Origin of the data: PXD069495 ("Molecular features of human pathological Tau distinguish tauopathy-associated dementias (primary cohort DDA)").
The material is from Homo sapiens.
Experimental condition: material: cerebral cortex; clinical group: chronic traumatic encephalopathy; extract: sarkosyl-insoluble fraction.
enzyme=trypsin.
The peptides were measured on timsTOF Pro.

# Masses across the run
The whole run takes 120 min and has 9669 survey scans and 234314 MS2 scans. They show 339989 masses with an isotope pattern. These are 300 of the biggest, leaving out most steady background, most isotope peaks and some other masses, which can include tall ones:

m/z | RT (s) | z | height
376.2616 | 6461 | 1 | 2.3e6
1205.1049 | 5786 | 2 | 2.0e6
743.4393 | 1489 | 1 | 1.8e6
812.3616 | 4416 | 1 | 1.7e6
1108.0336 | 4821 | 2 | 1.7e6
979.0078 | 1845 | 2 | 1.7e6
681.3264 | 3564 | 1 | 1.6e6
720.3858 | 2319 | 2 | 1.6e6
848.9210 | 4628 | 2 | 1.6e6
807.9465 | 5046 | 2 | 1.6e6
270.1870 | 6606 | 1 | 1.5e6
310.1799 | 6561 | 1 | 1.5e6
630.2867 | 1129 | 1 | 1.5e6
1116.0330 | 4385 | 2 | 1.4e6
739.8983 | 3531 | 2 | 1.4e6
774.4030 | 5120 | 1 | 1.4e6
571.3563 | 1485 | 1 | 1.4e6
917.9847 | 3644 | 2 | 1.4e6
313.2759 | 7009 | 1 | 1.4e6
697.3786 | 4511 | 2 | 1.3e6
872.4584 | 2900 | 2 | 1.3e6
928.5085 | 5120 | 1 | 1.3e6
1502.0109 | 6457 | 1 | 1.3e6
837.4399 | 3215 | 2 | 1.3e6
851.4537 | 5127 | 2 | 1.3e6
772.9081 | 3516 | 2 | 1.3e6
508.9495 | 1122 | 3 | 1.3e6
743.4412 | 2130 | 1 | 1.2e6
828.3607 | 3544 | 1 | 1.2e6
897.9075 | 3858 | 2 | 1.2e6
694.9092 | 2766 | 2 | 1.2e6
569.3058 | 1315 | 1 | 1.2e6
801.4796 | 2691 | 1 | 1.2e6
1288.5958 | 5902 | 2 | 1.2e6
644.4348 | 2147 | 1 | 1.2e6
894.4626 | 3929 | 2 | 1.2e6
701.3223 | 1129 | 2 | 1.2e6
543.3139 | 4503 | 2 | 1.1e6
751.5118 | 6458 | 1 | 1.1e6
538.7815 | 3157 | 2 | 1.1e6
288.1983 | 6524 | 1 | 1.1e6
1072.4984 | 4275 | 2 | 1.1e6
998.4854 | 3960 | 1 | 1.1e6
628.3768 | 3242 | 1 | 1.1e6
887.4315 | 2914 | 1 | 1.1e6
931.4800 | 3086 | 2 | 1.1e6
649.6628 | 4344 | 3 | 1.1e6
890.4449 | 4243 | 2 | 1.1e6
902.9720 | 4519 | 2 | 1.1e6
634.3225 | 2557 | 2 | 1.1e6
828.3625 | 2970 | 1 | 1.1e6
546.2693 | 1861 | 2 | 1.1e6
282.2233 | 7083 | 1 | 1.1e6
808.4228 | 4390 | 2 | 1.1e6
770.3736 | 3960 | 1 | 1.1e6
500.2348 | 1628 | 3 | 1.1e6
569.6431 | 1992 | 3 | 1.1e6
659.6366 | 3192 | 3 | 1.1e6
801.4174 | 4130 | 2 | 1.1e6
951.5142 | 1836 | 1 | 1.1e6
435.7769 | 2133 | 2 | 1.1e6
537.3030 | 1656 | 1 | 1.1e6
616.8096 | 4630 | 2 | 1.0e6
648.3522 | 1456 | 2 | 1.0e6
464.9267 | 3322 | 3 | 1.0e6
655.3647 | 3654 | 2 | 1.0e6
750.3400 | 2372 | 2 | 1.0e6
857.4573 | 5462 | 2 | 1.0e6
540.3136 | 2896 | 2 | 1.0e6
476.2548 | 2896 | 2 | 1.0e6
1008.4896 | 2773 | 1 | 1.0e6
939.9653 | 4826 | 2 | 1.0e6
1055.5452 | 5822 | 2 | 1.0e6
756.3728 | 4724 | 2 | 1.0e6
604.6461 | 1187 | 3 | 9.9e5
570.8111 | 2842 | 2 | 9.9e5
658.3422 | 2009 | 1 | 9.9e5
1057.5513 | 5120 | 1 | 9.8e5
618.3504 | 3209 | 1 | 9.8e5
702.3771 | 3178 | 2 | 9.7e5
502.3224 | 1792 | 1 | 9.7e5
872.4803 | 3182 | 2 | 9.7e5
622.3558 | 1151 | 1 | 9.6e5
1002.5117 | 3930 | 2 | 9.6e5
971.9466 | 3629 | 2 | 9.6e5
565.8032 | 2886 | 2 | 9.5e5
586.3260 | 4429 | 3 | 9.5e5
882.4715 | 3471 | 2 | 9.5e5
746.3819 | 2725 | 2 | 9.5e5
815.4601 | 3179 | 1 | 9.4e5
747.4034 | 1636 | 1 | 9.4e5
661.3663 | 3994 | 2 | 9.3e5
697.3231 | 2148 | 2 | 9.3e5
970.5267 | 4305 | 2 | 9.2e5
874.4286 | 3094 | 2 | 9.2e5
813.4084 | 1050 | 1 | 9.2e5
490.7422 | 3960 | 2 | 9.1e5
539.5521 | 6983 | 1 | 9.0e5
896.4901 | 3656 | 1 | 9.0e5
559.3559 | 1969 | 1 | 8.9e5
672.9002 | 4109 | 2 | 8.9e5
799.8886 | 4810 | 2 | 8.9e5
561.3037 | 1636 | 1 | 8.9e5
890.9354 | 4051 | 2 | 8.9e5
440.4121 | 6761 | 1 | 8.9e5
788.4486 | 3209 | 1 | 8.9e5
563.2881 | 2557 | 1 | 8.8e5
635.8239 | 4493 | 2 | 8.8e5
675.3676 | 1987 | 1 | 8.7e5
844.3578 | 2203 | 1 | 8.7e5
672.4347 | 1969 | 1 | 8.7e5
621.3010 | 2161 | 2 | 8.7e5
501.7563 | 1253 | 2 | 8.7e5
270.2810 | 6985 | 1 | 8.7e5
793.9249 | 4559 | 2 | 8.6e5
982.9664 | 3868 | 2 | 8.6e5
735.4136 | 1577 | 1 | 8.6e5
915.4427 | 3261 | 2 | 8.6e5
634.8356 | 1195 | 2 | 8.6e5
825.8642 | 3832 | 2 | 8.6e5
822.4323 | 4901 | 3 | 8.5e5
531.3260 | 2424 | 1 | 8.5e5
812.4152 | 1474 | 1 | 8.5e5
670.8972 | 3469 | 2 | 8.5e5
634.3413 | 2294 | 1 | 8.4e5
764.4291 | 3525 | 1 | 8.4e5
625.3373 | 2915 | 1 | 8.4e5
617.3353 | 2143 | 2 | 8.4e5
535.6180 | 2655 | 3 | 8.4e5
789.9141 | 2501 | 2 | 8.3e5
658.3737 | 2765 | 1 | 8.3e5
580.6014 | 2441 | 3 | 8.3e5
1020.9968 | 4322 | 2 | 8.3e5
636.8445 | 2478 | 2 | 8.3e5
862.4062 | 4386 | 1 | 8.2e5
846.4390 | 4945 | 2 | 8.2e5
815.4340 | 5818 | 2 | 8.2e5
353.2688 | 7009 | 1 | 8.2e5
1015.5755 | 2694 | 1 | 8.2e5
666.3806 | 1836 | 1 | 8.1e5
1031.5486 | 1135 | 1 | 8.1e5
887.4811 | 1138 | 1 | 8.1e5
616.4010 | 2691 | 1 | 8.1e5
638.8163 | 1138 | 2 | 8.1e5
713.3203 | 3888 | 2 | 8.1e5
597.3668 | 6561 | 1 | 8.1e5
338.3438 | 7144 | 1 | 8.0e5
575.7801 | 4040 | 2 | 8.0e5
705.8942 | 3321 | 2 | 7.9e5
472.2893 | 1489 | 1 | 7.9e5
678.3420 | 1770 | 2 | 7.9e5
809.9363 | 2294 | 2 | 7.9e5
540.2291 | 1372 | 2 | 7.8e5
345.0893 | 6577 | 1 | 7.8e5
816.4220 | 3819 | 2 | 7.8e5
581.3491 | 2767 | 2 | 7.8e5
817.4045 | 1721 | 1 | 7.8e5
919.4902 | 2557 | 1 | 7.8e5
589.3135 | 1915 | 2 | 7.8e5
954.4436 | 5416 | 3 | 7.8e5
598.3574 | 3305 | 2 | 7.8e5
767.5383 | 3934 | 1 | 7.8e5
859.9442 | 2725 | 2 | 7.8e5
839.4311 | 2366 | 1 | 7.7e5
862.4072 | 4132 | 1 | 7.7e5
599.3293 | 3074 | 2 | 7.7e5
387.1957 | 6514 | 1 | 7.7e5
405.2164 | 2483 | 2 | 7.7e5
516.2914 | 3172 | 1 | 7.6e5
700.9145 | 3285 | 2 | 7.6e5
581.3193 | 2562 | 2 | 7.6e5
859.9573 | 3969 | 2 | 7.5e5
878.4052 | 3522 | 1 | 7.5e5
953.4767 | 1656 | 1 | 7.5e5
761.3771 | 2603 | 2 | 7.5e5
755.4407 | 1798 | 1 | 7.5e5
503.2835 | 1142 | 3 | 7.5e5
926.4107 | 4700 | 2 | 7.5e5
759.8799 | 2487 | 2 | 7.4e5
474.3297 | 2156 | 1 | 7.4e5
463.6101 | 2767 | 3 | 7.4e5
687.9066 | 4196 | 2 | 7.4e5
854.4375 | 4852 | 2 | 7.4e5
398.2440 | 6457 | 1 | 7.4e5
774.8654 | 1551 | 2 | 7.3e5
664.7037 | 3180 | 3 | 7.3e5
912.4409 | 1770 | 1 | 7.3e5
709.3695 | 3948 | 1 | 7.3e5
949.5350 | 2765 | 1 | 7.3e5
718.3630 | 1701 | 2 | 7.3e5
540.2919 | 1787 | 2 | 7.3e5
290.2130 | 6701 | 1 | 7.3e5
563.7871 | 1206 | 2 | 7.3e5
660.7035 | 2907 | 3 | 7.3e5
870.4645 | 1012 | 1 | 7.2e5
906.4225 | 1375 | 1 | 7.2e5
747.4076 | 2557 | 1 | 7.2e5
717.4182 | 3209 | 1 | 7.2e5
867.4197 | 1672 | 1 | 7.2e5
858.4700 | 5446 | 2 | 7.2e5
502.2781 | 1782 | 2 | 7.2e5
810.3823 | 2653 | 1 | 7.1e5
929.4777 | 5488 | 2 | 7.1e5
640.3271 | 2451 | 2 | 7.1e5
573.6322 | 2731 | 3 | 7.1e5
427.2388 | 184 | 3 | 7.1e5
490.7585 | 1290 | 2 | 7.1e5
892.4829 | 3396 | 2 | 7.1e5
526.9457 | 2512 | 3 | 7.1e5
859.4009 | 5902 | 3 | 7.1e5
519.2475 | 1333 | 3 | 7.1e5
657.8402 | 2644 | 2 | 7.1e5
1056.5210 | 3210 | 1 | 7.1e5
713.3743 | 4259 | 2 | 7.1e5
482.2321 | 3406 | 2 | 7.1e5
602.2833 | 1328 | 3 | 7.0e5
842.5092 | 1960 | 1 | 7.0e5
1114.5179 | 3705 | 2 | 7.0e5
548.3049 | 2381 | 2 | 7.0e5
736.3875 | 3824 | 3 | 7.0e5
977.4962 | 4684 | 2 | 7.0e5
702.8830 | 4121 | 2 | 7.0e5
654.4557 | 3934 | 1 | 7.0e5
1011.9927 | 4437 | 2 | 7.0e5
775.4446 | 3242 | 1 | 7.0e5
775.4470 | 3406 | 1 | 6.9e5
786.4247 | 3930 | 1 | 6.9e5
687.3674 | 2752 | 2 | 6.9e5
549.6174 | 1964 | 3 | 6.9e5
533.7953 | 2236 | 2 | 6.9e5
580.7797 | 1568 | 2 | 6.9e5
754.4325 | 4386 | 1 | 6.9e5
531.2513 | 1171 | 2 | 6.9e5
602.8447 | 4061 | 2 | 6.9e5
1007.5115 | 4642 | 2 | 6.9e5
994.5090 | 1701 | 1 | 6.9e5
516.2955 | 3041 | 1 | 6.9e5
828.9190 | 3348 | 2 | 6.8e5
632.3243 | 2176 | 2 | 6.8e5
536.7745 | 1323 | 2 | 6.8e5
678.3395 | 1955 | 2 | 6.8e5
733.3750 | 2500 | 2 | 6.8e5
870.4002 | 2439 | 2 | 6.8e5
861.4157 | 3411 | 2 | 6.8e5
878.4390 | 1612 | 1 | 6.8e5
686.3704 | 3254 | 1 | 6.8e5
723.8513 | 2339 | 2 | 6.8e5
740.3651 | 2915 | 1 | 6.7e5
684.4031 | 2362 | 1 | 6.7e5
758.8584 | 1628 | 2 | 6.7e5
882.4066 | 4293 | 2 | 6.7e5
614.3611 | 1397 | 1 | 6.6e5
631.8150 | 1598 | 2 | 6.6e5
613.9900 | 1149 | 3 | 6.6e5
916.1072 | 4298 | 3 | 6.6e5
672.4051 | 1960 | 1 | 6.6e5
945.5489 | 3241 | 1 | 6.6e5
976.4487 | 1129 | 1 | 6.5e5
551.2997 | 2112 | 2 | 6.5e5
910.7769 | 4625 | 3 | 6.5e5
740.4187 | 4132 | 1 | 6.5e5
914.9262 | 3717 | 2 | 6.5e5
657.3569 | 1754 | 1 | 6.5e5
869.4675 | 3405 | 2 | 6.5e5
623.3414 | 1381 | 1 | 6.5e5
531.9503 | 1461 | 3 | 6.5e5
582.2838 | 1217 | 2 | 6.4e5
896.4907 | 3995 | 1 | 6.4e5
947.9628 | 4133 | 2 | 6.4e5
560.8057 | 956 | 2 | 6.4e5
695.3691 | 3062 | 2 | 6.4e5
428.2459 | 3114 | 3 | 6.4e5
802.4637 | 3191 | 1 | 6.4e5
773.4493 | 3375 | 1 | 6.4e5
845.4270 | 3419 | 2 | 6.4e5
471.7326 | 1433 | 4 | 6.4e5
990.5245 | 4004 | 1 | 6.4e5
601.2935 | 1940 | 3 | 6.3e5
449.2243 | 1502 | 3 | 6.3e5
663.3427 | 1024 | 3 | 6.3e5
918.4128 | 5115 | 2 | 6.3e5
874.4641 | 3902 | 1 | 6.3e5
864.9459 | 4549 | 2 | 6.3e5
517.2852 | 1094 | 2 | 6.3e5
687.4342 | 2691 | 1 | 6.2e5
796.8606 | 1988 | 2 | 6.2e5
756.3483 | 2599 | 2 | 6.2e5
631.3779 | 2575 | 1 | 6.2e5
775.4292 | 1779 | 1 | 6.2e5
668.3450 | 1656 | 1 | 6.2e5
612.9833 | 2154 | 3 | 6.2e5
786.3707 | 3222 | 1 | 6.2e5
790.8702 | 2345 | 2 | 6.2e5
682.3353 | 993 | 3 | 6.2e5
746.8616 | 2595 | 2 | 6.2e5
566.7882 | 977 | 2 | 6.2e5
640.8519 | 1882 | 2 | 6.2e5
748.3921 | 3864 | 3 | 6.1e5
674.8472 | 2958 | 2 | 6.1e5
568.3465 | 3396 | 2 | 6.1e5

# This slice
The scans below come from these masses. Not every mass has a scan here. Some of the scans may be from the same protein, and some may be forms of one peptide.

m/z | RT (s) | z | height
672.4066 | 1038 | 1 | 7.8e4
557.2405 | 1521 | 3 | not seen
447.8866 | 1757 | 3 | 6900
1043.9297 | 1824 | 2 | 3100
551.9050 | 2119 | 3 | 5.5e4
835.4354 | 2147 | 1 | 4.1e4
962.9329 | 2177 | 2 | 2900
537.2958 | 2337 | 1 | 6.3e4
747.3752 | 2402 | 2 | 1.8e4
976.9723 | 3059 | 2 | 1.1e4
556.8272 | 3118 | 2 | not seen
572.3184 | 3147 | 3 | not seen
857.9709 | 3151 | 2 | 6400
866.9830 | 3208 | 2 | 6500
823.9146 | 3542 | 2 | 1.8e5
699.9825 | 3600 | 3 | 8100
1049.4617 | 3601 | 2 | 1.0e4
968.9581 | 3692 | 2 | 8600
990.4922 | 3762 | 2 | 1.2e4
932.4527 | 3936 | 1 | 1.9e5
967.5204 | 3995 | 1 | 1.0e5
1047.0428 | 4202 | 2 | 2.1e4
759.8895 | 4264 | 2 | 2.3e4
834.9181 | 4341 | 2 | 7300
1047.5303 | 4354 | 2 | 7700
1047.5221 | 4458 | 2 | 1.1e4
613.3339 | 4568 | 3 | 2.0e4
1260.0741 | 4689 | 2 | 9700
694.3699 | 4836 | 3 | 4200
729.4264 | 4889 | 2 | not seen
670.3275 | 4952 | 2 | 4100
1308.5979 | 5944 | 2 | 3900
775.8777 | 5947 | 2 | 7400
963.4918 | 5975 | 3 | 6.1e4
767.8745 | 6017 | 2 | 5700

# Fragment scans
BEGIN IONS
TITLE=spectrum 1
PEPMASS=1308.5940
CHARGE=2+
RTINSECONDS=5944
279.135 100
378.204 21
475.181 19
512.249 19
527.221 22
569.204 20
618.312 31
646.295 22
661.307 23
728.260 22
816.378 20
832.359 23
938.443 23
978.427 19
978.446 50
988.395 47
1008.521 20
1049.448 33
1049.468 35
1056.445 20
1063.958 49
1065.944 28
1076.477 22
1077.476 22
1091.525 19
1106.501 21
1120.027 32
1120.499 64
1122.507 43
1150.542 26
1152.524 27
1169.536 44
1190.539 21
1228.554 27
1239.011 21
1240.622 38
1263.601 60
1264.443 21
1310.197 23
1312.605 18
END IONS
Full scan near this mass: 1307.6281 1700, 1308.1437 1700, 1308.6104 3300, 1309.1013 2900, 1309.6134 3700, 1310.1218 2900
Labelled peaks:
  279.135 y2 +PY
  378.204 y3 +V
  978.427 b9
  1049.468 b10 +A
  1150.542 b11 +T
  1263.601 b12 +L
  1077.476 y9-H2O
Putative IDs:
  VQEAAC[+71.0371]SAFATLEEEAC[+71.0371]TELVPY (0.90)
From: Transportin-1 (TNPO1, Q92973) (or a close relative)

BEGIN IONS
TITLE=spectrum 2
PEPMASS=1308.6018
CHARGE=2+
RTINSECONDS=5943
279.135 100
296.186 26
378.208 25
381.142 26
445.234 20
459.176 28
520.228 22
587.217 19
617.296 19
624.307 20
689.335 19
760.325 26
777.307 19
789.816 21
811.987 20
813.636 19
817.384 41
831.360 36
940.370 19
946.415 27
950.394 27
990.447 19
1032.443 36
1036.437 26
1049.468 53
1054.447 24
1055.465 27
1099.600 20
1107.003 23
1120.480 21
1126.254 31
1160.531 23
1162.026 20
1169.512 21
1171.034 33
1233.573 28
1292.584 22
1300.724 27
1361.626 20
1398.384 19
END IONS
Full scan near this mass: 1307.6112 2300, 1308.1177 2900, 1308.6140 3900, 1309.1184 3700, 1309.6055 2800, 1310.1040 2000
The same precursor as scan 1 and at about the same time. Recurring here: that scan's b10, y2 and y3.
Labelled peaks:
  279.135 y2 +PY
  378.208 y3 +V
  760.325 b7
  831.360 b8 +A
  1049.468 b10 +FA
  1032.443 b10-NH3
Putative IDs:
  VQEAAC[+71.0371]SAFATLEEEAC[+71.0371]TELVPY (0.60)
  other (0.40)
From: Transportin-1 (TNPO1, Q92973) (or a close relative), if the peptide is right

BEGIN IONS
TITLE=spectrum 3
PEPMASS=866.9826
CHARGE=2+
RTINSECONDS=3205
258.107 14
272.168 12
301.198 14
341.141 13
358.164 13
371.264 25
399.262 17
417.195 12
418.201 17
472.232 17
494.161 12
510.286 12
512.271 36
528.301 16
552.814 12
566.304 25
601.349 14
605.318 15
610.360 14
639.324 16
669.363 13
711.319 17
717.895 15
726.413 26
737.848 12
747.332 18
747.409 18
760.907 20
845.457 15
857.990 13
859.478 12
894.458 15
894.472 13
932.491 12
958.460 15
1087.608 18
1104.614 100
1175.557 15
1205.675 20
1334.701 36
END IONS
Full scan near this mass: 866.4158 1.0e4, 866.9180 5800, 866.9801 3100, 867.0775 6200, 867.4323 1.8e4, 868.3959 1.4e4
Labelled peaks:
  566.304 y5
  894.472 y8 +SIQ
  1104.614 y10 +PL
  552.814 y10^2
  1205.675 y11 +T
  1334.701 y12 +E
  760.907 y14^2 +SV
  399.262 b4
  528.301 b5 +E
  726.413 b7 +TP
  1087.608 y10-NH3
  510.286 b5-H2O
  371.264 a4
  857.990 parent-H2O^2
  417.195 int SVET
  610.360 int PLSIQA
Putative IDs:
  VLSVETPLSIQAHPNK (0.90)
From: Mannose-6-phosphate isomerase (MPI, P34949)

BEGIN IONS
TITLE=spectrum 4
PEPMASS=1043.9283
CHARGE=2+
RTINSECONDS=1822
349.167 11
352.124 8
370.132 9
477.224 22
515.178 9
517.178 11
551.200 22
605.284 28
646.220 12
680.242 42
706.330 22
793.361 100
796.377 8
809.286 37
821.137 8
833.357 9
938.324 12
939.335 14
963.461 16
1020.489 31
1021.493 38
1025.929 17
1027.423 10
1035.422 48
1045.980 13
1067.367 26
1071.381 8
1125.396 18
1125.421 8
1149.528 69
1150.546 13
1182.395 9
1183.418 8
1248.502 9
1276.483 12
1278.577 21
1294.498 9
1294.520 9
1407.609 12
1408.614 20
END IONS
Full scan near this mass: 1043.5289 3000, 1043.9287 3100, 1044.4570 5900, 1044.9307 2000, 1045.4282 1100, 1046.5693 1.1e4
Labelled peaks:
  349.167 y2 +C[+71.0371]R
  477.224 y3 +Q
  605.284 y4 +Q
  706.330 y5 +T
  793.361 y6 +S
  963.461 y8 +GL
  1020.489 y9 +G
  1149.528 y10 +E
  1278.577 y11 +E
  1407.609 y12 +E
  833.357 y14^2 +EE
  551.200 b4
  680.242 b5 +E
  809.286 b6 +E
  938.324 b7 +E
  1067.367 b8 +E
  1294.498 b11 +GGL
  1276.483 b11-H2O
  1035.422 parent-NH3^2
  517.178 int EEEE
  939.335 b7 M+1
  1021.493 y9 M+1
  1408.614 y12 M+1
Putative IDs:
  YEEEEEEEGGLSTQQC[+71.0371]R (0.99)
From: Prickle-like protein 2 (PRICKLE2, Q7Z3G6)

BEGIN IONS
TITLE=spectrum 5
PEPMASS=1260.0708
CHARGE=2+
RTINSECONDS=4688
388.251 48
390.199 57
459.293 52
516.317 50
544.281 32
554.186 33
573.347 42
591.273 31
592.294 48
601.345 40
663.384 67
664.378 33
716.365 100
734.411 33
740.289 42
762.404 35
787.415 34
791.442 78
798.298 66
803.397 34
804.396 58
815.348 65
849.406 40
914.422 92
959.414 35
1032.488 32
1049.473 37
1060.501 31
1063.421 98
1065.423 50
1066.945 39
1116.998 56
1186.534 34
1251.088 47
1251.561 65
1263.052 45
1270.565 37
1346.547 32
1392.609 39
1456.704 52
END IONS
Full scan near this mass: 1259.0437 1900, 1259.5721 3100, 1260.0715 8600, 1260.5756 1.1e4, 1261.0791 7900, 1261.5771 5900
Labelled peaks:
  388.251 y3 +LQK
  459.293 y4 +A
  516.317 y5 +G
  663.384 y6 +F
  791.442 y8 +GA
  716.365 b6
  803.397 b7 +S
  914.422 b8-H2O
  1251.561 parent-NH3^2
Putative IDs:
  LC[+71.0371]SLLDSEDYNTC[+71.0371]EGAFGALQK (0.90)
From: Transportin-1 (TNPO1, Q92973)

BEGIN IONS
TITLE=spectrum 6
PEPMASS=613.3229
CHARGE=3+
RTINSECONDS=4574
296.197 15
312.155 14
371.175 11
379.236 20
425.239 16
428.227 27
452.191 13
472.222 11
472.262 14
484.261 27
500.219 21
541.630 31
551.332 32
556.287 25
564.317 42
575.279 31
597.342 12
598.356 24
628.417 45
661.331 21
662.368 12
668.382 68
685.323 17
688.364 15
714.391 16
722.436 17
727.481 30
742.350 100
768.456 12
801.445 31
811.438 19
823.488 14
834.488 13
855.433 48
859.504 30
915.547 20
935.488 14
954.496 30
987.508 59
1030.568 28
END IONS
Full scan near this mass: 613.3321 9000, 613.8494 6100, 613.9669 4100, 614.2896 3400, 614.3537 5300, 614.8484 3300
Labelled peaks:
  428.227 y4
  556.287 y5 +Q
  685.323 y6 +E
  742.350 y7 +G
  855.433 y8 +L
  954.496 y9 +V
  811.438 y15^2
  371.175 int PVC[+71.0371]
  452.191 int GEQH
  472.222 int TPVC[+71.0371]
  472.262 int C[+71.0371]LLA
  484.261 int PVC[+71.0371]L
  597.342 int PVC[+71.0371]LL
  668.382 int PVC[+71.0371]LLA
Putative IDs:
  DTPVC[+71.0371]LLAVLGEQHSGK (0.90)
From: RING finger protein 112 (RNF112, Q9ULX5)
Another precursor seems to contribute: VPDGMVGLIIGR, charge 2, m/z 613.85; its peaks: b3 312.155, b5 500.219, y6 628.417, y7 727.481, y9 915.547, y10 1030.568

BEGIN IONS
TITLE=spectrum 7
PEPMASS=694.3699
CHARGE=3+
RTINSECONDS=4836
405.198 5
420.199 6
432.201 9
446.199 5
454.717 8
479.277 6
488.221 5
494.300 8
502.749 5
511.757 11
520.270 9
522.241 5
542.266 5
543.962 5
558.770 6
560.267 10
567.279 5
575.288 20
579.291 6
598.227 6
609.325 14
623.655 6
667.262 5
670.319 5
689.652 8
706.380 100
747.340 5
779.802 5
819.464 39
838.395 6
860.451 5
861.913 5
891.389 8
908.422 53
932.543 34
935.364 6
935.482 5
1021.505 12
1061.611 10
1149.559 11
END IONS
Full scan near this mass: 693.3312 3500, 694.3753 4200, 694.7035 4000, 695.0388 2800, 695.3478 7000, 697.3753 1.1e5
Labelled peaks:
  494.300 y4
  609.325 y5 +D
  706.380 y6 +P
  819.464 y7 +I
  932.543 y8 +I
  579.291 b6
  908.422 b9 +TNN
  454.717 b9^2
  1021.505 b10 +L
  1149.559 b11 +Q
  575.288 b11^2
  891.389 b9-NH3
  446.199 b9-NH3^2
  502.749 b10-NH3^2
Putative IDs:
  AN[+0.9840]ALHATNNLQIIPDFSLK (0.80)
  ANALHATNN[+0.9840]LQIIPDFSLK (0.05)
  other (0.15)
The peaks do not settle the modification site.
From: Rabankyrin-5 (ANKFY1, Q9P2R3)

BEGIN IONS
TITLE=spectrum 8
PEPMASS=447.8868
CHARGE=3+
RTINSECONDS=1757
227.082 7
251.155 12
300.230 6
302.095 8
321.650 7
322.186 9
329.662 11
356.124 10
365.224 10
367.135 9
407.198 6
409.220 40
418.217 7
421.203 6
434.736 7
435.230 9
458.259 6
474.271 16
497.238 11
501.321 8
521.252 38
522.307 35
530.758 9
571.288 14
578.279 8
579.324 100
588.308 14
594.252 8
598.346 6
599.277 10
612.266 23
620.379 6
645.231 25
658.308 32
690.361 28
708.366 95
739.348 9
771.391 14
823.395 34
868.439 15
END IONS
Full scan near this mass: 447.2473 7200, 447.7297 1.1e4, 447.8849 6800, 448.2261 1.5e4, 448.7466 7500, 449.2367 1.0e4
Labelled peaks:
  521.252 y4
  658.308 y5 +H
  329.662 y5^2
  771.391 y6 +L
  868.439 y7 +P
  578.279 y10^2 +GET
  497.238 b9^2
Putative IDs:
  WGETPLHTAC[+71.0371]R (0.99)
From: Rabankyrin-5 (ANKFY1, Q9P2R3)
Another precursor seems to contribute: ADEGISFR, charge 2, m/z 447.72; its peaks: y2 322.186, y3 409.220, y5 579.324, y6 708.366, y7 823.395

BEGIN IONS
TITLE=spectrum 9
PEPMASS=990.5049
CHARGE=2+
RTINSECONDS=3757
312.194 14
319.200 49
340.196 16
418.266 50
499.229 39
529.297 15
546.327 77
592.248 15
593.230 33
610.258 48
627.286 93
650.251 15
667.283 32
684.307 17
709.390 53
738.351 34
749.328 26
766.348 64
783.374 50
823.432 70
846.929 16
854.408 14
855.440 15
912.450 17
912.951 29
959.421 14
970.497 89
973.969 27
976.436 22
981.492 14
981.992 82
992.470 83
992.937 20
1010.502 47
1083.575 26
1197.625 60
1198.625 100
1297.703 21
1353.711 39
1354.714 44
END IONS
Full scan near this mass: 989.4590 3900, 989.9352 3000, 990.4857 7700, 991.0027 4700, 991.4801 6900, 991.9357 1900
Labelled peaks:
  319.200 y3 +ATK
  418.266 y4 +V
  546.327 y5 +Q
  709.390 y6 +Y
  823.432 y7 +N
  970.497 y8 +F
  1083.575 y9 +I
  1197.625 y10 +N
  1353.711 y12 +GV
  855.440 y15^2 +NNQ
  912.450 y16^2 +N
  499.229 b5
  627.286 b6 +Q
  684.307 b7 +G
  783.374 b8 +V
  1010.502 b10 +NI
  529.297 y5-NH3
  846.929 y15-NH3^2
  610.258 b6-NH3
  667.283 b7-NH3
  766.348 b8-NH3
  981.492 parent-H2O^2
  981.992 parent-NH3^2
  912.951 y16^2 M+1
  1354.714 y12 M+1
Putative IDs:
  GVNNNQGVNIFNYQVATK (0.99)
From: Rabankyrin-5 (ANKFY1, Q9P2R3)

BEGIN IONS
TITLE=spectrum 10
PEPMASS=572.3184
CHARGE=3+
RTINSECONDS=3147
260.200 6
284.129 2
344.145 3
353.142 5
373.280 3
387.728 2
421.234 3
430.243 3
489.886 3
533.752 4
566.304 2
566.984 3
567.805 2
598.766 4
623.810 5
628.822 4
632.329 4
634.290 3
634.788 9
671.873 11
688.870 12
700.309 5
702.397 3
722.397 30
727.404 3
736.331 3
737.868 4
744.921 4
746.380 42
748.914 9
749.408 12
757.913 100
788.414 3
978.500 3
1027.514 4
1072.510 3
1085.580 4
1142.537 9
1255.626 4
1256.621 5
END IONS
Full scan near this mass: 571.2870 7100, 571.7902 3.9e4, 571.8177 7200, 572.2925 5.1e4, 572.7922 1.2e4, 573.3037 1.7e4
Labelled peaks:
  260.200 y2 +LK
  373.280 y3 +L
  788.414 y7
  1085.580 y10 +PTV
  671.873 y12^2 +TR
  722.397 y13^2 +T
  757.913 y14^2 +A
  727.404 b7
  748.914 y14-H2O^2
  749.408 y14-NH3^2
  566.304 parent-H2O^3
  344.145 int DDL
  430.243 int ATTR
Putative IDs:
  SLATTRPTVNADDLLK (0.99)
From: Vacuolar protein sorting-associated protein 4A (VPS4A, Q9UN37)

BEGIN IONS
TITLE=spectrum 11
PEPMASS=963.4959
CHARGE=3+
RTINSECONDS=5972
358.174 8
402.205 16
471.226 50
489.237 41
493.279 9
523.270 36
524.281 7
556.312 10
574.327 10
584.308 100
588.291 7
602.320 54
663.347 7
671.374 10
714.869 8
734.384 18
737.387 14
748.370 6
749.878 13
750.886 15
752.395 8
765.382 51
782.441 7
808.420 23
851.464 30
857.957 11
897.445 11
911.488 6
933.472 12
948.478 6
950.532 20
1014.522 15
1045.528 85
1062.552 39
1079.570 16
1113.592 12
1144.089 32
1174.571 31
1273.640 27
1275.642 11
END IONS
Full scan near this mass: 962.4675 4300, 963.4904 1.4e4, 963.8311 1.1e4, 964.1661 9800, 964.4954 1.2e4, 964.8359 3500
Labelled peaks:
  808.420 y16^2
  857.957 y17^2 +V
  1174.571 b10
  1273.640 b11 +V
  1062.552 b20^2
  748.370 y7-NH3
Putative IDs:
  EEQPEFSLTLVALDGGSPPRSGTVM[+15.9949]VR (0.60)
  other (0.40)
From: Protocadherin beta-4 (PCDHB4, Q9Y5E5), if the peptide is right

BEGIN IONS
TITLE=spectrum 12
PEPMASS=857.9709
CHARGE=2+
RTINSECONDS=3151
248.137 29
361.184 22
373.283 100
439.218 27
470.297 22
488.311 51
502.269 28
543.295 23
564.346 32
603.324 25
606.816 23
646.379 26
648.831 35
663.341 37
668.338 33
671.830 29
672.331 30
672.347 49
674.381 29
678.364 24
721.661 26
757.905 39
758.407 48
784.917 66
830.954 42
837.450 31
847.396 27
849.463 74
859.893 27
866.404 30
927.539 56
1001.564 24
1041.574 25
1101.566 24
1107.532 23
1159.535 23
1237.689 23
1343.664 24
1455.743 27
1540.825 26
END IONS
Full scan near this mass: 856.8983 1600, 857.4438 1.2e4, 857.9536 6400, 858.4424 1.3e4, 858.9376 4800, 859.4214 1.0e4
Labelled peaks:
  373.283 y3 +LLK
  488.311 y4 +D
  603.324 y5 +D
  674.381 y6 +A
  543.295 y10^2
  757.905 y14^2
  927.539 b9
  1041.574 b10 +N
  671.830 b13^2 +ADD
  1455.743 b14 +L
  784.917 b15^2 +L
  470.297 y4-H2O
  849.463 parent-NH3^2
  672.331 b13^2 M+1
  758.407 y14^2 M+1
Putative IDs:
  SLATTRPTVNADDLLK (0.99)
From: Vacuolar protein sorting-associated protein 4A (VPS4A, Q9UN37)

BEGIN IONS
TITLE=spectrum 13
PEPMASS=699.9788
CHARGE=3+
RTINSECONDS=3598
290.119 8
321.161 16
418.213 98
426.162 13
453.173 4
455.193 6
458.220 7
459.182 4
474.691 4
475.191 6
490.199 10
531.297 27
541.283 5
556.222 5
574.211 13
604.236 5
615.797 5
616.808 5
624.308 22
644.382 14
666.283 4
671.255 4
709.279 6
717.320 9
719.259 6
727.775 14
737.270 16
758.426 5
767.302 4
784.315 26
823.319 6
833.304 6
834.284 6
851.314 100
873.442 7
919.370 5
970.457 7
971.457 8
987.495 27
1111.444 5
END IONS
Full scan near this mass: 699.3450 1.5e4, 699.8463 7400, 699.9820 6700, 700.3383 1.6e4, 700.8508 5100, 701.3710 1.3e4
Labelled peaks:
  321.161 y2 +C[+71.0371]K
  418.213 y3 +P
  531.297 y4 +I
  644.382 y5 +L
  758.426 y6 +N
  873.442 y7 +D
  987.495 y8 +N
  624.308 y10^2 +PY
  459.182 b3 +C[+71.0371]HF
  574.211 b4 +D
  737.270 b5 +Y
  851.314 b6 +N
  426.162 b6^2
  474.691 b7^2 +P
  1111.444 b8 +Y
  556.222 b8^2
  727.775 b11^2 +NDN
  784.315 b12^2 +L
  970.457 y8-NH3
  615.797 y10-NH3^2
  719.259 b5-H2O
  833.304 b6-H2O
  834.284 b6-NH3
  604.236 b9-H2O^2
  709.279 a5
  823.319 a6
  717.320 int PYNDNL
  971.457 y8-NH3 M+1
Putative IDs:
  C[+71.0371]HFDYNPYNDNLIPC[+71.0371]K (0.99)
From: Protein PALS2 (PALS2, Q9NZW5)

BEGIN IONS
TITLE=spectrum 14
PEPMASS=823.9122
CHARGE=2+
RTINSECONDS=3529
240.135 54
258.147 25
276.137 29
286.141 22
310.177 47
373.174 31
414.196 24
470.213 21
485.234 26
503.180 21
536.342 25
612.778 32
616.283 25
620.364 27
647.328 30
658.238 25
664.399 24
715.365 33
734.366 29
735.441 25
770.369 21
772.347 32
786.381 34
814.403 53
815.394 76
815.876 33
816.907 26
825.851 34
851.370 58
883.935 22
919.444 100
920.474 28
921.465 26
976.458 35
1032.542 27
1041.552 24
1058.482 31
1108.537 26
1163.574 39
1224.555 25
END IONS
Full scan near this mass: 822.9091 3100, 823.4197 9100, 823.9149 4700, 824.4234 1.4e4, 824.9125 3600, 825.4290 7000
Labelled peaks:
  310.177 y2 +YK
  536.342 y4 +LL
  664.399 y5 +Q
  735.441 y6 +A
  258.147 b2 +KE
  373.174 b3 +D
  1224.555 b11
  612.778 b11^2
  240.135 b2-H2O
  815.394 parent-NH3^2
Putative IDs:
  KEDFSSMSAQLLYK (0.99)
From: Rabankyrin-5 (ANKFY1, Q9P2R3)

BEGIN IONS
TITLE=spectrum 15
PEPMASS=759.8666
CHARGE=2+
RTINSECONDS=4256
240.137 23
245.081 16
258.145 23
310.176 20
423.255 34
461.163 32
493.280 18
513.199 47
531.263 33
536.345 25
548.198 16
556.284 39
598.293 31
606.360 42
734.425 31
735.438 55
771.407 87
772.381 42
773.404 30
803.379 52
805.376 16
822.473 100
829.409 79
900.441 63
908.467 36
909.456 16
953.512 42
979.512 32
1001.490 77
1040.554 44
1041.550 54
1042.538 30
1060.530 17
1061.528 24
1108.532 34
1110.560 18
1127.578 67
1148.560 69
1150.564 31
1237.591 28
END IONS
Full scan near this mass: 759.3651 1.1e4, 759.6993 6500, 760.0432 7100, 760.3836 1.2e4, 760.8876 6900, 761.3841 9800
Relative to scan 14, this peptide measures about 128.09 Da lighter. Recurring here: that scan's y2, y4 and y6. Shifted by that mass: that scan's b3 to 245.081 (b2 here).
Labelled peaks:
  310.176 y2 +YK
  423.255 y3 +L
  536.345 y4 +L
  735.438 y6 +AQ
  822.473 y7 +S
  953.512 y8 +M
  1040.554 y9 +S
  1127.578 y10 +S
  245.081 b2 +ED
  1110.560 y10-NH3
  461.163 b4-H2O
  548.198 b5-H2O
  1041.550 y9 M+1
Putative IDs:
  EDFSSMSAQLLYK (0.99)
From: Rabankyrin-5 (ANKFY1, Q9P2R3)
Another precursor seems to contribute: GSLLFTAGPLEEER, charge 2, m/z 759.90; its peaks: b3 258.145, y6 772.381, y7 829.409, y8 900.441, y9 1001.490, y10 1148.560

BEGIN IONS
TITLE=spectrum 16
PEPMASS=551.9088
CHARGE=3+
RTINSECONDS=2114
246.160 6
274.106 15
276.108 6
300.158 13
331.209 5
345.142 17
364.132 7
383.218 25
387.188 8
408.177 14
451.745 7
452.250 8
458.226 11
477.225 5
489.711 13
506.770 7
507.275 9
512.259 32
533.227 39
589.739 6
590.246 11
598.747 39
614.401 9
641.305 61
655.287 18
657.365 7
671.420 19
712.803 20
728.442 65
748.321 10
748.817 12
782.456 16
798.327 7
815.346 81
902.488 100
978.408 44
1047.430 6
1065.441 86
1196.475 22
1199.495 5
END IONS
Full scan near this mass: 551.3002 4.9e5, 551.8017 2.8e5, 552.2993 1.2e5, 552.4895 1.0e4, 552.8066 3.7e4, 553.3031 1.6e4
Labelled peaks:
  246.160 y2 +AR
  383.218 y3 +H
  512.259 y4 +E
  641.305 y5 +E
  815.346 y6 +C[+71.0371]
  408.177 y6^2
  978.408 y7 +Y
  489.711 y7^2
  1065.441 y8 +S
  533.227 y8^2
  1196.475 y9 +M
  598.747 y9^2
  655.287 y10^2 +L
  712.803 y11^2 +D
  748.321 y12^2 +A
  345.142 b4
  458.226 b5 +L
  798.327 y6-NH3
  1047.430 y8-H2O
  589.739 y9-H2O^2
  274.106 int SAD
  300.158 int ADL
  387.188 int SADL
  748.817 y12^2 M+1
Putative IDs:
  ASADLMSYC[+71.0371]EEHAR (0.99)
From: Guanine nucleotide-binding protein G(I)/G(S)/G(O) subunit gamma-12 (GNG12, Q9UBI6)
Another precursor seems to contribute: AQC[+71.0371]GGGLLGVR, charge 2, m/z 551.30; its peaks: y3 331.209, y6 614.401, y7 671.420, y8 728.442, y9 902.488

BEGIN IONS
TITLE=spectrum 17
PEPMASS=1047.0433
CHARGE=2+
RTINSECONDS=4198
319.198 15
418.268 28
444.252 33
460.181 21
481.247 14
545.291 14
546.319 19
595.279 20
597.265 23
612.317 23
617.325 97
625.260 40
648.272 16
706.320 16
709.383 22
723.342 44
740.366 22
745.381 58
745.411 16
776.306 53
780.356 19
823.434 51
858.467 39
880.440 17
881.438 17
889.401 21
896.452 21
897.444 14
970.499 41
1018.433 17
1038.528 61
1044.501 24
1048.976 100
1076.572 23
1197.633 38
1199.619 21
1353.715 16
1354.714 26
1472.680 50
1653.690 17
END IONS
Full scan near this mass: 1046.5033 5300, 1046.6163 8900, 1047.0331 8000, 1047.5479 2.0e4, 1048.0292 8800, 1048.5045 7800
Compared with scan 9, the neutral mass is about 113.08 Da heavier. Shared peaks include that scan's y3, y4, y5, y6, y7, y8, y10 and y12. Moved by the same mass: that scan's b5 to 612.317 (b6 here), b6 to 740.366 (b7 here), b8 to 896.452 (b9 here).
Labelled peaks:
  319.198 y3 +ATK
  418.268 y4 +V
  546.319 y5 +Q
  709.383 y6 +Y
  823.434 y7 +N
  970.499 y8 +F
  1197.633 y10 +NI
  1353.715 y12 +GV
  612.317 b6
  740.366 b7 +Q
  896.452 b9 +GV
  481.247 b5-NH3
  595.279 b6-NH3
  723.342 b7-NH3
  780.356 b8-NH3
  1038.528 parent-NH3^2
  1354.714 y12 M+1
Putative IDs:
  LGVNNNQGVNIFNYQVATK (0.99)
From: Rabankyrin-5 (ANKFY1, Q9P2R3)

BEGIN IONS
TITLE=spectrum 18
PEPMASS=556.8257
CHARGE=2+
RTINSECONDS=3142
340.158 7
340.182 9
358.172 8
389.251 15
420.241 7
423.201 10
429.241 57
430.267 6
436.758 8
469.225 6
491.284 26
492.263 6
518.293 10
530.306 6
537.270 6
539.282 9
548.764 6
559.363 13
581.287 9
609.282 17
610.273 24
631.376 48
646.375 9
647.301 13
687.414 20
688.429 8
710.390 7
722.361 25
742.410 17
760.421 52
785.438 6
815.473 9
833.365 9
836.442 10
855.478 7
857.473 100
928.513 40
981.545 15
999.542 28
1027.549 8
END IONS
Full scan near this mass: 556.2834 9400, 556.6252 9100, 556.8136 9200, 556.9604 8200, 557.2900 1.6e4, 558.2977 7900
Labelled peaks:
  389.251 y3 +TLR
  518.293 y4 +E
  631.376 y5 +L
  760.421 y6 +E
  857.473 y7 +P
  429.241 y7^2
  928.513 y8 +A
  999.542 y9 +A
  742.410 y6-H2O
  981.545 y9-H2O
Putative IDs:
  IAAPELETLR (0.99)
From: Protein PALS2 (PALS2, Q9NZW5)

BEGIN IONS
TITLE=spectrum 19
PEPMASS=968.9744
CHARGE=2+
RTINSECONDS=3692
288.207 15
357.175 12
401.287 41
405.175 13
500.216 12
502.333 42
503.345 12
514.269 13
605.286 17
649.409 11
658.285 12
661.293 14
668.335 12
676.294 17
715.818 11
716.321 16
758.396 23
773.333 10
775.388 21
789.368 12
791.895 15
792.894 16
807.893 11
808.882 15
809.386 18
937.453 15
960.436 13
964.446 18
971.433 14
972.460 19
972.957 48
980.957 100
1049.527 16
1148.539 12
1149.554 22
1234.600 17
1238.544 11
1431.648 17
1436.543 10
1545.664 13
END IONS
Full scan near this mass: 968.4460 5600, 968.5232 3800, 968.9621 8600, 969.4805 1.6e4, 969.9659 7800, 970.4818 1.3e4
Labelled peaks:
  605.286 y7
  775.388 y9 +GL
  1148.539 y13
  676.294 b7
  789.368 b8 +L
  758.396 y17-NH3^2
  658.285 b7-H2O
  972.460 b10-H2O
  960.436 parent-NH3^2
Putative IDs:
  GSMESLALSNATGLSADGGAK (0.60)
  other (0.40)
From: Prickle-like protein 2 (PRICKLE2, Q7Z3G6), if the peptide is right

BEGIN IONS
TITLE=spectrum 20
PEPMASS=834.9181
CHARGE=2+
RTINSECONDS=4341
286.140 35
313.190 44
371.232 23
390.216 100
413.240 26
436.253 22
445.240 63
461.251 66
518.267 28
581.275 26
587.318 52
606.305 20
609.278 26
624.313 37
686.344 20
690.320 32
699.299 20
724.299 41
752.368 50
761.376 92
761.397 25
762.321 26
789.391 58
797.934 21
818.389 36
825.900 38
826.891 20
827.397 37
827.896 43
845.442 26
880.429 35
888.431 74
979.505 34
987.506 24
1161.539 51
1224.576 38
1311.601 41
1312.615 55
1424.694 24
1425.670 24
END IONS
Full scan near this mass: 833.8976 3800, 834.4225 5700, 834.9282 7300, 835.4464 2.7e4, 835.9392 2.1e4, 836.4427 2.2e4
Labelled peaks:
  390.216 y3 +WGK
  461.251 y4 +A
  624.313 y5 +Y
  752.368 y6 +Q
  880.429 y7 +Q
  979.505 y8 +V
  1224.576 y10 +C[+71.0371]A
  1311.601 y11 +S
  1424.694 y12 +L
  761.376 y13^2 +P
  445.240 b4
  690.320 b6 +C[+71.0371]A
  789.391 b7 +V
  761.397 a7
  825.900 parent-H2O^2
  1312.615 y11 M+1
Putative IDs:
  FPLSC[+71.0371]AVQQYAWGK (0.99)
From: Mannose-6-phosphate isomerase (MPI, P34949)

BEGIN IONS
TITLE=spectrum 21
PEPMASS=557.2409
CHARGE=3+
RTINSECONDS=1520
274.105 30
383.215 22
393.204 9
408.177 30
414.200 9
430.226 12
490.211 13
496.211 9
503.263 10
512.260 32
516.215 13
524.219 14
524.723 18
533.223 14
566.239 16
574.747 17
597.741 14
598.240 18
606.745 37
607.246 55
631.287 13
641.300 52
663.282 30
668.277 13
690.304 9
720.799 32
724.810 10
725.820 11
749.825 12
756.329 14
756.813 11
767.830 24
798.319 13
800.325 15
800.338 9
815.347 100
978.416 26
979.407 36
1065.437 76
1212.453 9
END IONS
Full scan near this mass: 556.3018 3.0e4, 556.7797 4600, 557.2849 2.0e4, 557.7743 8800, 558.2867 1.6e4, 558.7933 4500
Against scan 16, this peptide measures about 16.00 Da heavier. Shared peaks include that scan's y3, y4, y5, y6, y6^2, y7, y8 and y8^2. Shifted by that mass, divided by the ion's charge: that scan's y9^2 to 606.745, y10^2 to 663.282, y11^2 to 720.799, y12^2 to 756.329.
Labelled peaks:
  383.215 y3 +HAR
  512.260 y4 +E
  641.300 y5 +E
  815.347 y6 +C[+71.0371]
  408.177 y6^2
  978.416 y7 +Y
  1065.437 y8 +S
  533.223 y8^2
  606.745 y9^2 +M[+15.9949]
  663.282 y10^2 +L
  720.799 y11^2 +D
  756.329 y12^2 +A
  798.319 y6-NH3
  524.219 y8-H2O^2
  574.747 y9-CH4SO^2
  597.741 y9-H2O^2
  598.240 y9-NH3^2
  631.287 y10-CH4SO^2
  274.105 int SAD
  524.723 y8-H2O^2 M+1
  607.246 y9^2 M+1
Putative IDs:
  ASADLM[+15.9949]SYC[+71.0371]EEHAR (0.99)
From: Guanine nucleotide-binding protein G(I)/G(S)/G(O) subunit gamma-12 (GNG12, Q9UBI6)

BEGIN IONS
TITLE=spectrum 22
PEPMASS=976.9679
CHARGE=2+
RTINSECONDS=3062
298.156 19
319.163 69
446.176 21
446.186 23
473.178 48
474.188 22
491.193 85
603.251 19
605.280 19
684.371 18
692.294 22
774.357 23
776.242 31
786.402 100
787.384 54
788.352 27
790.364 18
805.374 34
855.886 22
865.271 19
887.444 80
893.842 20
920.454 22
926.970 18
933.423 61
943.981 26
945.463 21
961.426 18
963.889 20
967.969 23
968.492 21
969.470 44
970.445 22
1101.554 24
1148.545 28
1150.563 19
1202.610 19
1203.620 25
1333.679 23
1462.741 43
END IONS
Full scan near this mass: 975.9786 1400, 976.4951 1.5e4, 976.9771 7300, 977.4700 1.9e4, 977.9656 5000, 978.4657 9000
Labelled peaks:
  605.280 y7
  1148.545 y13
  692.294 b7
  805.374 b8 +L
  603.251 b6-H2O
  967.969 parent-H2O^2
Putative IDs:
  GSM[+15.9949]ESLALSNATGLSADGGAK (0.60)
  other (0.40)
From: Prickle-like protein 2 (PRICKLE2, Q7Z3G6), if the peptide is right

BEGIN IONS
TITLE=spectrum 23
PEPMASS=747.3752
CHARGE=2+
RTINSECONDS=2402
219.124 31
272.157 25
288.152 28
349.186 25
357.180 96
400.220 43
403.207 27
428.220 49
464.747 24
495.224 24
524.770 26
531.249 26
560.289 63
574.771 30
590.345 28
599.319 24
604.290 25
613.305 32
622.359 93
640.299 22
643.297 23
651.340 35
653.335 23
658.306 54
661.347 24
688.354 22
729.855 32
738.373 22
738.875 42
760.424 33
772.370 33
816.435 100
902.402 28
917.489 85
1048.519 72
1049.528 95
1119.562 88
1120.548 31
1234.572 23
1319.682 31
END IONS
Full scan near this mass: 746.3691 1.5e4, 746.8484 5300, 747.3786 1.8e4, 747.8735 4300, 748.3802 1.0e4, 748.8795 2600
Labelled peaks:
  622.359 y6
  816.435 y8 +GH
  917.489 y9 +T
  1048.519 y10 +M
  524.770 y10^2
  1119.562 y11 +A
  560.289 y11^2
  1319.682 y13 +SL
  1234.572 b13
  651.340 y13-H2O^2
  357.180 b4-H2O
  428.220 b5-H2O
  738.373 parent-H2O^2
  738.875 parent-NH3^2
Putative IDs:
  SSSLAMTGHAGSFIK (0.99)
From: Prickle-like protein 2 (PRICKLE2, Q7Z3G6)

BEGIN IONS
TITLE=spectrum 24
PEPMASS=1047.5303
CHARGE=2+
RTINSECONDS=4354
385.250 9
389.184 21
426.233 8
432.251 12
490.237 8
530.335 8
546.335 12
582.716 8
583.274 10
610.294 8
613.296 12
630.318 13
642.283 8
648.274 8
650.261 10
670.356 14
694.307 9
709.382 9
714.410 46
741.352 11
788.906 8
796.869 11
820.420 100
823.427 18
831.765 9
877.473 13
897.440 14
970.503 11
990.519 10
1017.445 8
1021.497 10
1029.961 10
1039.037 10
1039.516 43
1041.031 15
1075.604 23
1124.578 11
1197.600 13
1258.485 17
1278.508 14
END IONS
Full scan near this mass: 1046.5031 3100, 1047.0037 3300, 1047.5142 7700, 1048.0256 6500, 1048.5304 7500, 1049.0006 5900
Labelled peaks:
  546.335 y5
  709.382 y6 +Y
  823.427 y7 +N
  970.503 y8 +F
  613.296 b6
  741.352 b7 +Q
  897.440 b9 +GV
  1124.578 b11 +NI
  1039.037 parent-NH3^2
Putative IDs:
  LGVNNN[+0.9840]QGVNIFNYQVATK (0.35)
  LGVN[+0.9840]NNQGVNIFNYQVATK (0.25)
  LGVNN[+0.9840]NQGVNIFNYQVATK (0.25)
  other (0.15)
The peaks do not settle the modification site.
From: Rabankyrin-5 (ANKFY1, Q9P2R3)

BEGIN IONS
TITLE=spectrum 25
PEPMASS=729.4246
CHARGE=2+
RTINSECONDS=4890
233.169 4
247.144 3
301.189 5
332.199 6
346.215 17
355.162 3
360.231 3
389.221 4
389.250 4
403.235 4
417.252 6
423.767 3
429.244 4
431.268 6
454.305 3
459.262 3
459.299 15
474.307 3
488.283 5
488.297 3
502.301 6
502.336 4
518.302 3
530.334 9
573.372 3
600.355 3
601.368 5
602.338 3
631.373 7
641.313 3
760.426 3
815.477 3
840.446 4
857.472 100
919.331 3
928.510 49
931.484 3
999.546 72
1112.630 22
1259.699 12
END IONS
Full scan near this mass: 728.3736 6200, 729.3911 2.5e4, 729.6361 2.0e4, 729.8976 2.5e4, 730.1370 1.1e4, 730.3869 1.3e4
Against scan 18, the neutral mass is about 345.20 Da heavier. The peaks in common include that scan's y3, y4, y5, y6, y7, y7^2, y8 and y9.
Labelled peaks:
  389.250 y3 +TLR
  518.302 y4 +E
  631.373 y5 +L
  760.426 y6 +E
  857.472 y7 +P
  429.244 y7^2
  928.510 y8 +A
  999.546 y9 +A
  1112.630 y10 +I
  1259.699 y11 +F
  346.215 b3 +VVF
  459.299 b4 +I
  530.334 b5 +A
  601.368 b6 +A
  840.446 y7-NH3
  502.336 a5
  573.372 a6
  247.144 int VF
  332.199 int FIA
  403.235 int FIAA
  431.268 int VFIA
Putative IDs:
  VVFIAAPELETLR (0.99)
From: Protein PALS2 (PALS2, Q9NZW5)

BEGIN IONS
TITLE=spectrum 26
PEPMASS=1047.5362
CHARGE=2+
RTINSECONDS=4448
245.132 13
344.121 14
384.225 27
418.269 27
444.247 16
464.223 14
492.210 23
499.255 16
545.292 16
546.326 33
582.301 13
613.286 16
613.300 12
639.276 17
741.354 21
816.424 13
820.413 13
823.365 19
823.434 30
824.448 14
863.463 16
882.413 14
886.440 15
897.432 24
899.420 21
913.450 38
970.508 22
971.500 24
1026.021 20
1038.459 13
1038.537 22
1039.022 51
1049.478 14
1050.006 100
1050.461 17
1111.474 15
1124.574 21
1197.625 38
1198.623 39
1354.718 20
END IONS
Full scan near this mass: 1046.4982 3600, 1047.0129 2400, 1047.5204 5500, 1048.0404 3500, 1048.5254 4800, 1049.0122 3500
Against scan 17, this peptide measures about 0.99 Da heavier. Recurring here: scan 17's y4, y5, y7, y8 and y10. Shifted by that mass: scan 17's b6 to 613.300, b7 to 741.354, b9 to 897.432.
Labelled peaks:
  418.269 y4
  546.326 y5 +Q
  823.434 y7 +NY
  970.508 y8 +F
  1197.625 y10 +NI
  384.225 b4
  499.255 b5 +N[+0.9840]
  613.300 b6 +N
  741.354 b7 +Q
  897.432 b9 +GV
  1124.574 b11 +NI
  1038.537 parent-H2O^2
  1039.022 parent-NH3^2
  344.121 int NN[+0.9840]N
  1198.623 y10 M+1
Putative IDs:
  LGVNN[+0.9840]NQGVNIFNYQVATK (0.75)
  LGVNNN[+0.9840]QGVNIFNYQVATK (0.10)
  LGVN[+0.9840]NNQGVNIFNYQVATK (0.05)
The peaks do not settle the modification site.
From: Rabankyrin-5 (ANKFY1, Q9P2R3)

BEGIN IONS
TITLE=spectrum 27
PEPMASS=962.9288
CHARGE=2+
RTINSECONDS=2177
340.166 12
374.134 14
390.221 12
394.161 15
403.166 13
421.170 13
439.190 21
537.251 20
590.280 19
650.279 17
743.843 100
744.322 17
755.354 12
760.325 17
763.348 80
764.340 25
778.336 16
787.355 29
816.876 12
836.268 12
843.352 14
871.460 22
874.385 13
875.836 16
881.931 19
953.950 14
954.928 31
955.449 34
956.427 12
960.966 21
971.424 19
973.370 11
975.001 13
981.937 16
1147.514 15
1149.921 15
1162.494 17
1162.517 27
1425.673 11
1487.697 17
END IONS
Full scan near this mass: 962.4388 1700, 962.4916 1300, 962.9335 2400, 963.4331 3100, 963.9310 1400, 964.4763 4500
Labelled peaks:
  390.221 y3 +WGK
  537.251 y4 +M[+15.9949]
  763.348 y6 +PE
  1147.514 y11
  743.843 y15^2
  787.355 y16^2 +S
  439.190 b4
  650.279 b7 +PGG
  778.336 b8 +Q
  1162.517 b13
  874.385 y7-NH3
  421.170 b4-H2O
  760.325 b8-H2O
Putative IDs:
  TSYSPGGQGAGAQPEM[+15.9949]WGK (0.90)
From: Prickle-like protein 2 (PRICKLE2, Q7Z3G6)

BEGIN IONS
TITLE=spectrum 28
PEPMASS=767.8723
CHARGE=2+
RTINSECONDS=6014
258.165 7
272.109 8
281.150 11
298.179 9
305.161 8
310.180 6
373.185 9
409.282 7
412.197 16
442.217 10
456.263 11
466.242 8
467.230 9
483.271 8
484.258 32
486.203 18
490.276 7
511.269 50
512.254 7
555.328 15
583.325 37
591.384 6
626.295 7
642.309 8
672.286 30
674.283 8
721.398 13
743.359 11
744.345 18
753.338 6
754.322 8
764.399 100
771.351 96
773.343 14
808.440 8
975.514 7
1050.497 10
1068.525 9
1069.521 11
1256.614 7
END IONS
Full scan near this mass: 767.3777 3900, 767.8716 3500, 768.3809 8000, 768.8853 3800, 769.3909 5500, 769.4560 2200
Labelled peaks:
  281.150 y2 +VY
  467.230 y3 +W
  764.399 y6 +PIS
  486.203 b4
  672.286 b5 +W
  771.351 b6 +V
  1068.525 b9 +PIS
  753.338 b6-H2O
  754.322 b6-NH3
  743.359 a6
  298.179 int PIS
  412.197 int PQW
  484.258 int PISW
  511.269 int PQWV
  583.325 int PISWV
  1069.521 b9 M+1
Putative IDs:
  MEPQWVPISWVY (0.90)
From: Protein PALS2 (PALS2, Q9NZW5)

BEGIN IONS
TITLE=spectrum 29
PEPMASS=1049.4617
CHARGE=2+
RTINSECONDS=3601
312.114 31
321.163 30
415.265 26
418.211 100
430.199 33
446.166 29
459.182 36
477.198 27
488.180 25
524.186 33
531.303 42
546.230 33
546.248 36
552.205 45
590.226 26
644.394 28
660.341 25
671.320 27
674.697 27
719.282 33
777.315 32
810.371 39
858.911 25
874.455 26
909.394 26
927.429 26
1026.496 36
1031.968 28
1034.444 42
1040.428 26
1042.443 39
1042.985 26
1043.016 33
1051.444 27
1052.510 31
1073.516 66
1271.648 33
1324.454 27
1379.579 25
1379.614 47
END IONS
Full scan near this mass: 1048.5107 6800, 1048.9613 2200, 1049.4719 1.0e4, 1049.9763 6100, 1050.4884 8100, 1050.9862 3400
Same neutral mass as scan 13, in a different charge state and at about the same time. Shared peaks include that scan's b3, y2, y3, y4 and y5.
Labelled peaks:
  321.163 y2 +C[+71.0371]K
  418.211 y3 +P
  531.303 y4 +I
  644.394 y5 +L
  312.114 b2 +C[+71.0371]H
  459.182 b3 +F
Putative IDs:
  C[+71.0371]HFDYNPYNDNLIPC[+71.0371]K (0.90)
From: Protein PALS2 (PALS2, Q9NZW5)

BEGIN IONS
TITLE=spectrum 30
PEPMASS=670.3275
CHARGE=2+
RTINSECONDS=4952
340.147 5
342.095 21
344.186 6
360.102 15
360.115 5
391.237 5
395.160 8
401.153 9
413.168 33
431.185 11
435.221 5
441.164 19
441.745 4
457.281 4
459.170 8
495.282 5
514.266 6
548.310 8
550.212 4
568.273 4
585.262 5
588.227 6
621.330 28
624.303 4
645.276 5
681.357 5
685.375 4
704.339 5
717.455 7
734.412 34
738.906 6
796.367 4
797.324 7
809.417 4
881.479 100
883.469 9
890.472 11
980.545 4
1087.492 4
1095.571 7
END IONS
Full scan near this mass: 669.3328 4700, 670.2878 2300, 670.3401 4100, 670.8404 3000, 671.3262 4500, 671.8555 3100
Labelled peaks:
  391.237 y3 +LMK
  621.330 y5 +TE
  734.412 y6 +L
  881.479 y7 +F
  980.545 y8 +V
  1095.571 y9 +D
  360.102 b3 +EDD
  459.170 b4 +V
  342.095 b3-H2O
  441.164 b4-H2O
  588.227 b5-H2O
Putative IDs:
  EDDVFLTELMK (0.99)
From: Rabankyrin-5 (ANKFY1, Q9P2R3)

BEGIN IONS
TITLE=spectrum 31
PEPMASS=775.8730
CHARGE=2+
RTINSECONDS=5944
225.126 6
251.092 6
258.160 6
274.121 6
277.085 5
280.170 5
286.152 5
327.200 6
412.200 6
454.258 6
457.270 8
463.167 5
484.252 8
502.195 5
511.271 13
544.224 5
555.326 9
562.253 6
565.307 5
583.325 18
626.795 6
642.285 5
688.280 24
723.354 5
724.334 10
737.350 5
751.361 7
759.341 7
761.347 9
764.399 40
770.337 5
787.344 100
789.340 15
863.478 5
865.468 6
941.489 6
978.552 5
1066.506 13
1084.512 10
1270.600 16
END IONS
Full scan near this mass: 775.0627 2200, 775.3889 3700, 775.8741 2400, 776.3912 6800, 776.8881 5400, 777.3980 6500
Against scan 28, this peptide measures about 16.00 Da heavier. Shared peaks include scan 28's y6. Shifted by that mass: scan 28's b4 to 502.195, b5 to 688.280, b6 to 787.344, b9 to 1084.512.
Labelled peaks:
  764.399 y6
  863.478 y7 +V
  277.085 b2 +M[+15.9949]E
  502.195 b4 +PQ
  688.280 b5 +W
  787.344 b6 +V
  1084.512 b9 +PIS
  1270.600 b10 +W
  1066.506 b9-H2O
  274.121 int SW
  412.200 int PQW
  484.252 int PISW
  511.271 int PQWV
  583.325 int PISWV
Putative IDs:
  M[+15.9949]EPQWVPISWVY (0.99)
From: Protein PALS2 (PALS2, Q9NZW5)

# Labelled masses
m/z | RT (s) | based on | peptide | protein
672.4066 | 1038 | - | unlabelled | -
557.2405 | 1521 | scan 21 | ASADLM[+15.9949]SYC[+71.0371]EEHAR | GNG12
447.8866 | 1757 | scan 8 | WGETPLHTAC[+71.0371]R | ANKFY1
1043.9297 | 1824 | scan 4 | YEEEEEEEGGLSTQQC[+71.0371]R | PRICKLE2
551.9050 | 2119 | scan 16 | ASADLMSYC[+71.0371]EEHAR | GNG12
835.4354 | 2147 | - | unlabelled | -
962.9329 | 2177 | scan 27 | TSYSPGGQGAGAQPEM[+15.9949]WGK | PRICKLE2
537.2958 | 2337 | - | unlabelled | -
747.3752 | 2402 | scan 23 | SSSLAMTGHAGSFIK | PRICKLE2
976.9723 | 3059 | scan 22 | GSM[+15.9949]ESLALSNATGLSADGGAK (uncertain) | PRICKLE2, if the peptide is right
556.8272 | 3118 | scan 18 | IAAPELETLR | PALS2
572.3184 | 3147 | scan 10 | SLATTRPTVNADDLLK | VPS4A
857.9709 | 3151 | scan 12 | SLATTRPTVNADDLLK | VPS4A
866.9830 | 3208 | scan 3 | VLSVETPLSIQAHPNK | MPI
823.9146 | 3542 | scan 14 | KEDFSSMSAQLLYK | ANKFY1
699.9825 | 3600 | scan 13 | C[+71.0371]HFDYNPYNDNLIPC[+71.0371]K | PALS2
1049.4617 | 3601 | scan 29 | C[+71.0371]HFDYNPYNDNLIPC[+71.0371]K | PALS2
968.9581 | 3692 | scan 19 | GSMESLALSNATGLSADGGAK (uncertain) | PRICKLE2, if the peptide is right
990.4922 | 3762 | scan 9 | GVNNNQGVNIFNYQVATK | ANKFY1
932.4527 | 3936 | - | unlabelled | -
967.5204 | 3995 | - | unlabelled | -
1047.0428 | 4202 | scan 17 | LGVNNNQGVNIFNYQVATK | ANKFY1
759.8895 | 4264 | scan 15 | EDFSSMSAQLLYK | ANKFY1
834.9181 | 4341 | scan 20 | FPLSC[+71.0371]AVQQYAWGK | MPI
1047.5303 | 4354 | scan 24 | LGVNNN[+0.9840]QGVNIFNYQVATK (site uncertain) | ANKFY1
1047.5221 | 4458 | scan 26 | LGVNN[+0.9840]NQGVNIFNYQVATK (site uncertain) | ANKFY1
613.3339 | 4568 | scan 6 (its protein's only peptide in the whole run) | DTPVC[+71.0371]LLAVLGEQHSGK | RNF112 (rests on one peptide)
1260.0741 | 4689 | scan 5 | LC[+71.0371]SLLDSEDYNTC[+71.0371]EGAFGALQK | TNPO1
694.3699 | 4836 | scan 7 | AN[+0.9840]ALHATNNLQIIPDFSLK (site uncertain) | ANKFY1
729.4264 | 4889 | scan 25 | VVFIAAPELETLR | PALS2
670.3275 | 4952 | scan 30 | EDDVFLTELMK | ANKFY1
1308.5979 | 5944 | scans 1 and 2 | VQEAAC[+71.0371]SAFATLEEEAC[+71.0371]TELVPY | TNPO1 (or a close relative)
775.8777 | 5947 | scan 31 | M[+15.9949]EPQWVPISWVY | PALS2
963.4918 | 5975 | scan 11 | EEQPEFSLTLVALDGGSPPRSGTVM[+15.9949]VR (uncertain) | PCDHB4, if the peptide is right
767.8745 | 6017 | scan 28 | MEPQWVPISWVY | PALS2

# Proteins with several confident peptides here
- Scans 1 and 5: 2 peptides of Transportin-1 (TNPO1, Q92973). These scans cover residues 141-162 and 504-526 of its 898 residues. 1 of the peptides could also come from a close relative. Scan 2 may belong here too.
- Scans 3 and 20: 2 peptides of Mannose-6-phosphate isomerase (MPI, P34949). These scans cover residues 7-20 and 100-115 of its 423 residues.
- Scans 4, 23 and 27: 3 peptides of Prickle-like protein 2 (PRICKLE2, Q7Z3G6). These scans cover residues 426-444, 452-466 and 503-519 of its 844 residues. Scans 19 and 22 may belong here too.
- Scans 7, 8, 9, 14, 15, 17, 24, 26 and 30: 7 peptides of Rabankyrin-5 (ANKFY1, Q9P2R3). These scans cover residues 130-140, 199-212, 490-500, 567-585 and 1070-1088 of its 1169 residues.
- Scans 13, 18, 25, 28, 29 and 31: 4 peptides of Protein PALS2 (PALS2, Q9NZW5). These scans cover residues 222-237, 453-465 and 529-540 of its 540 residues.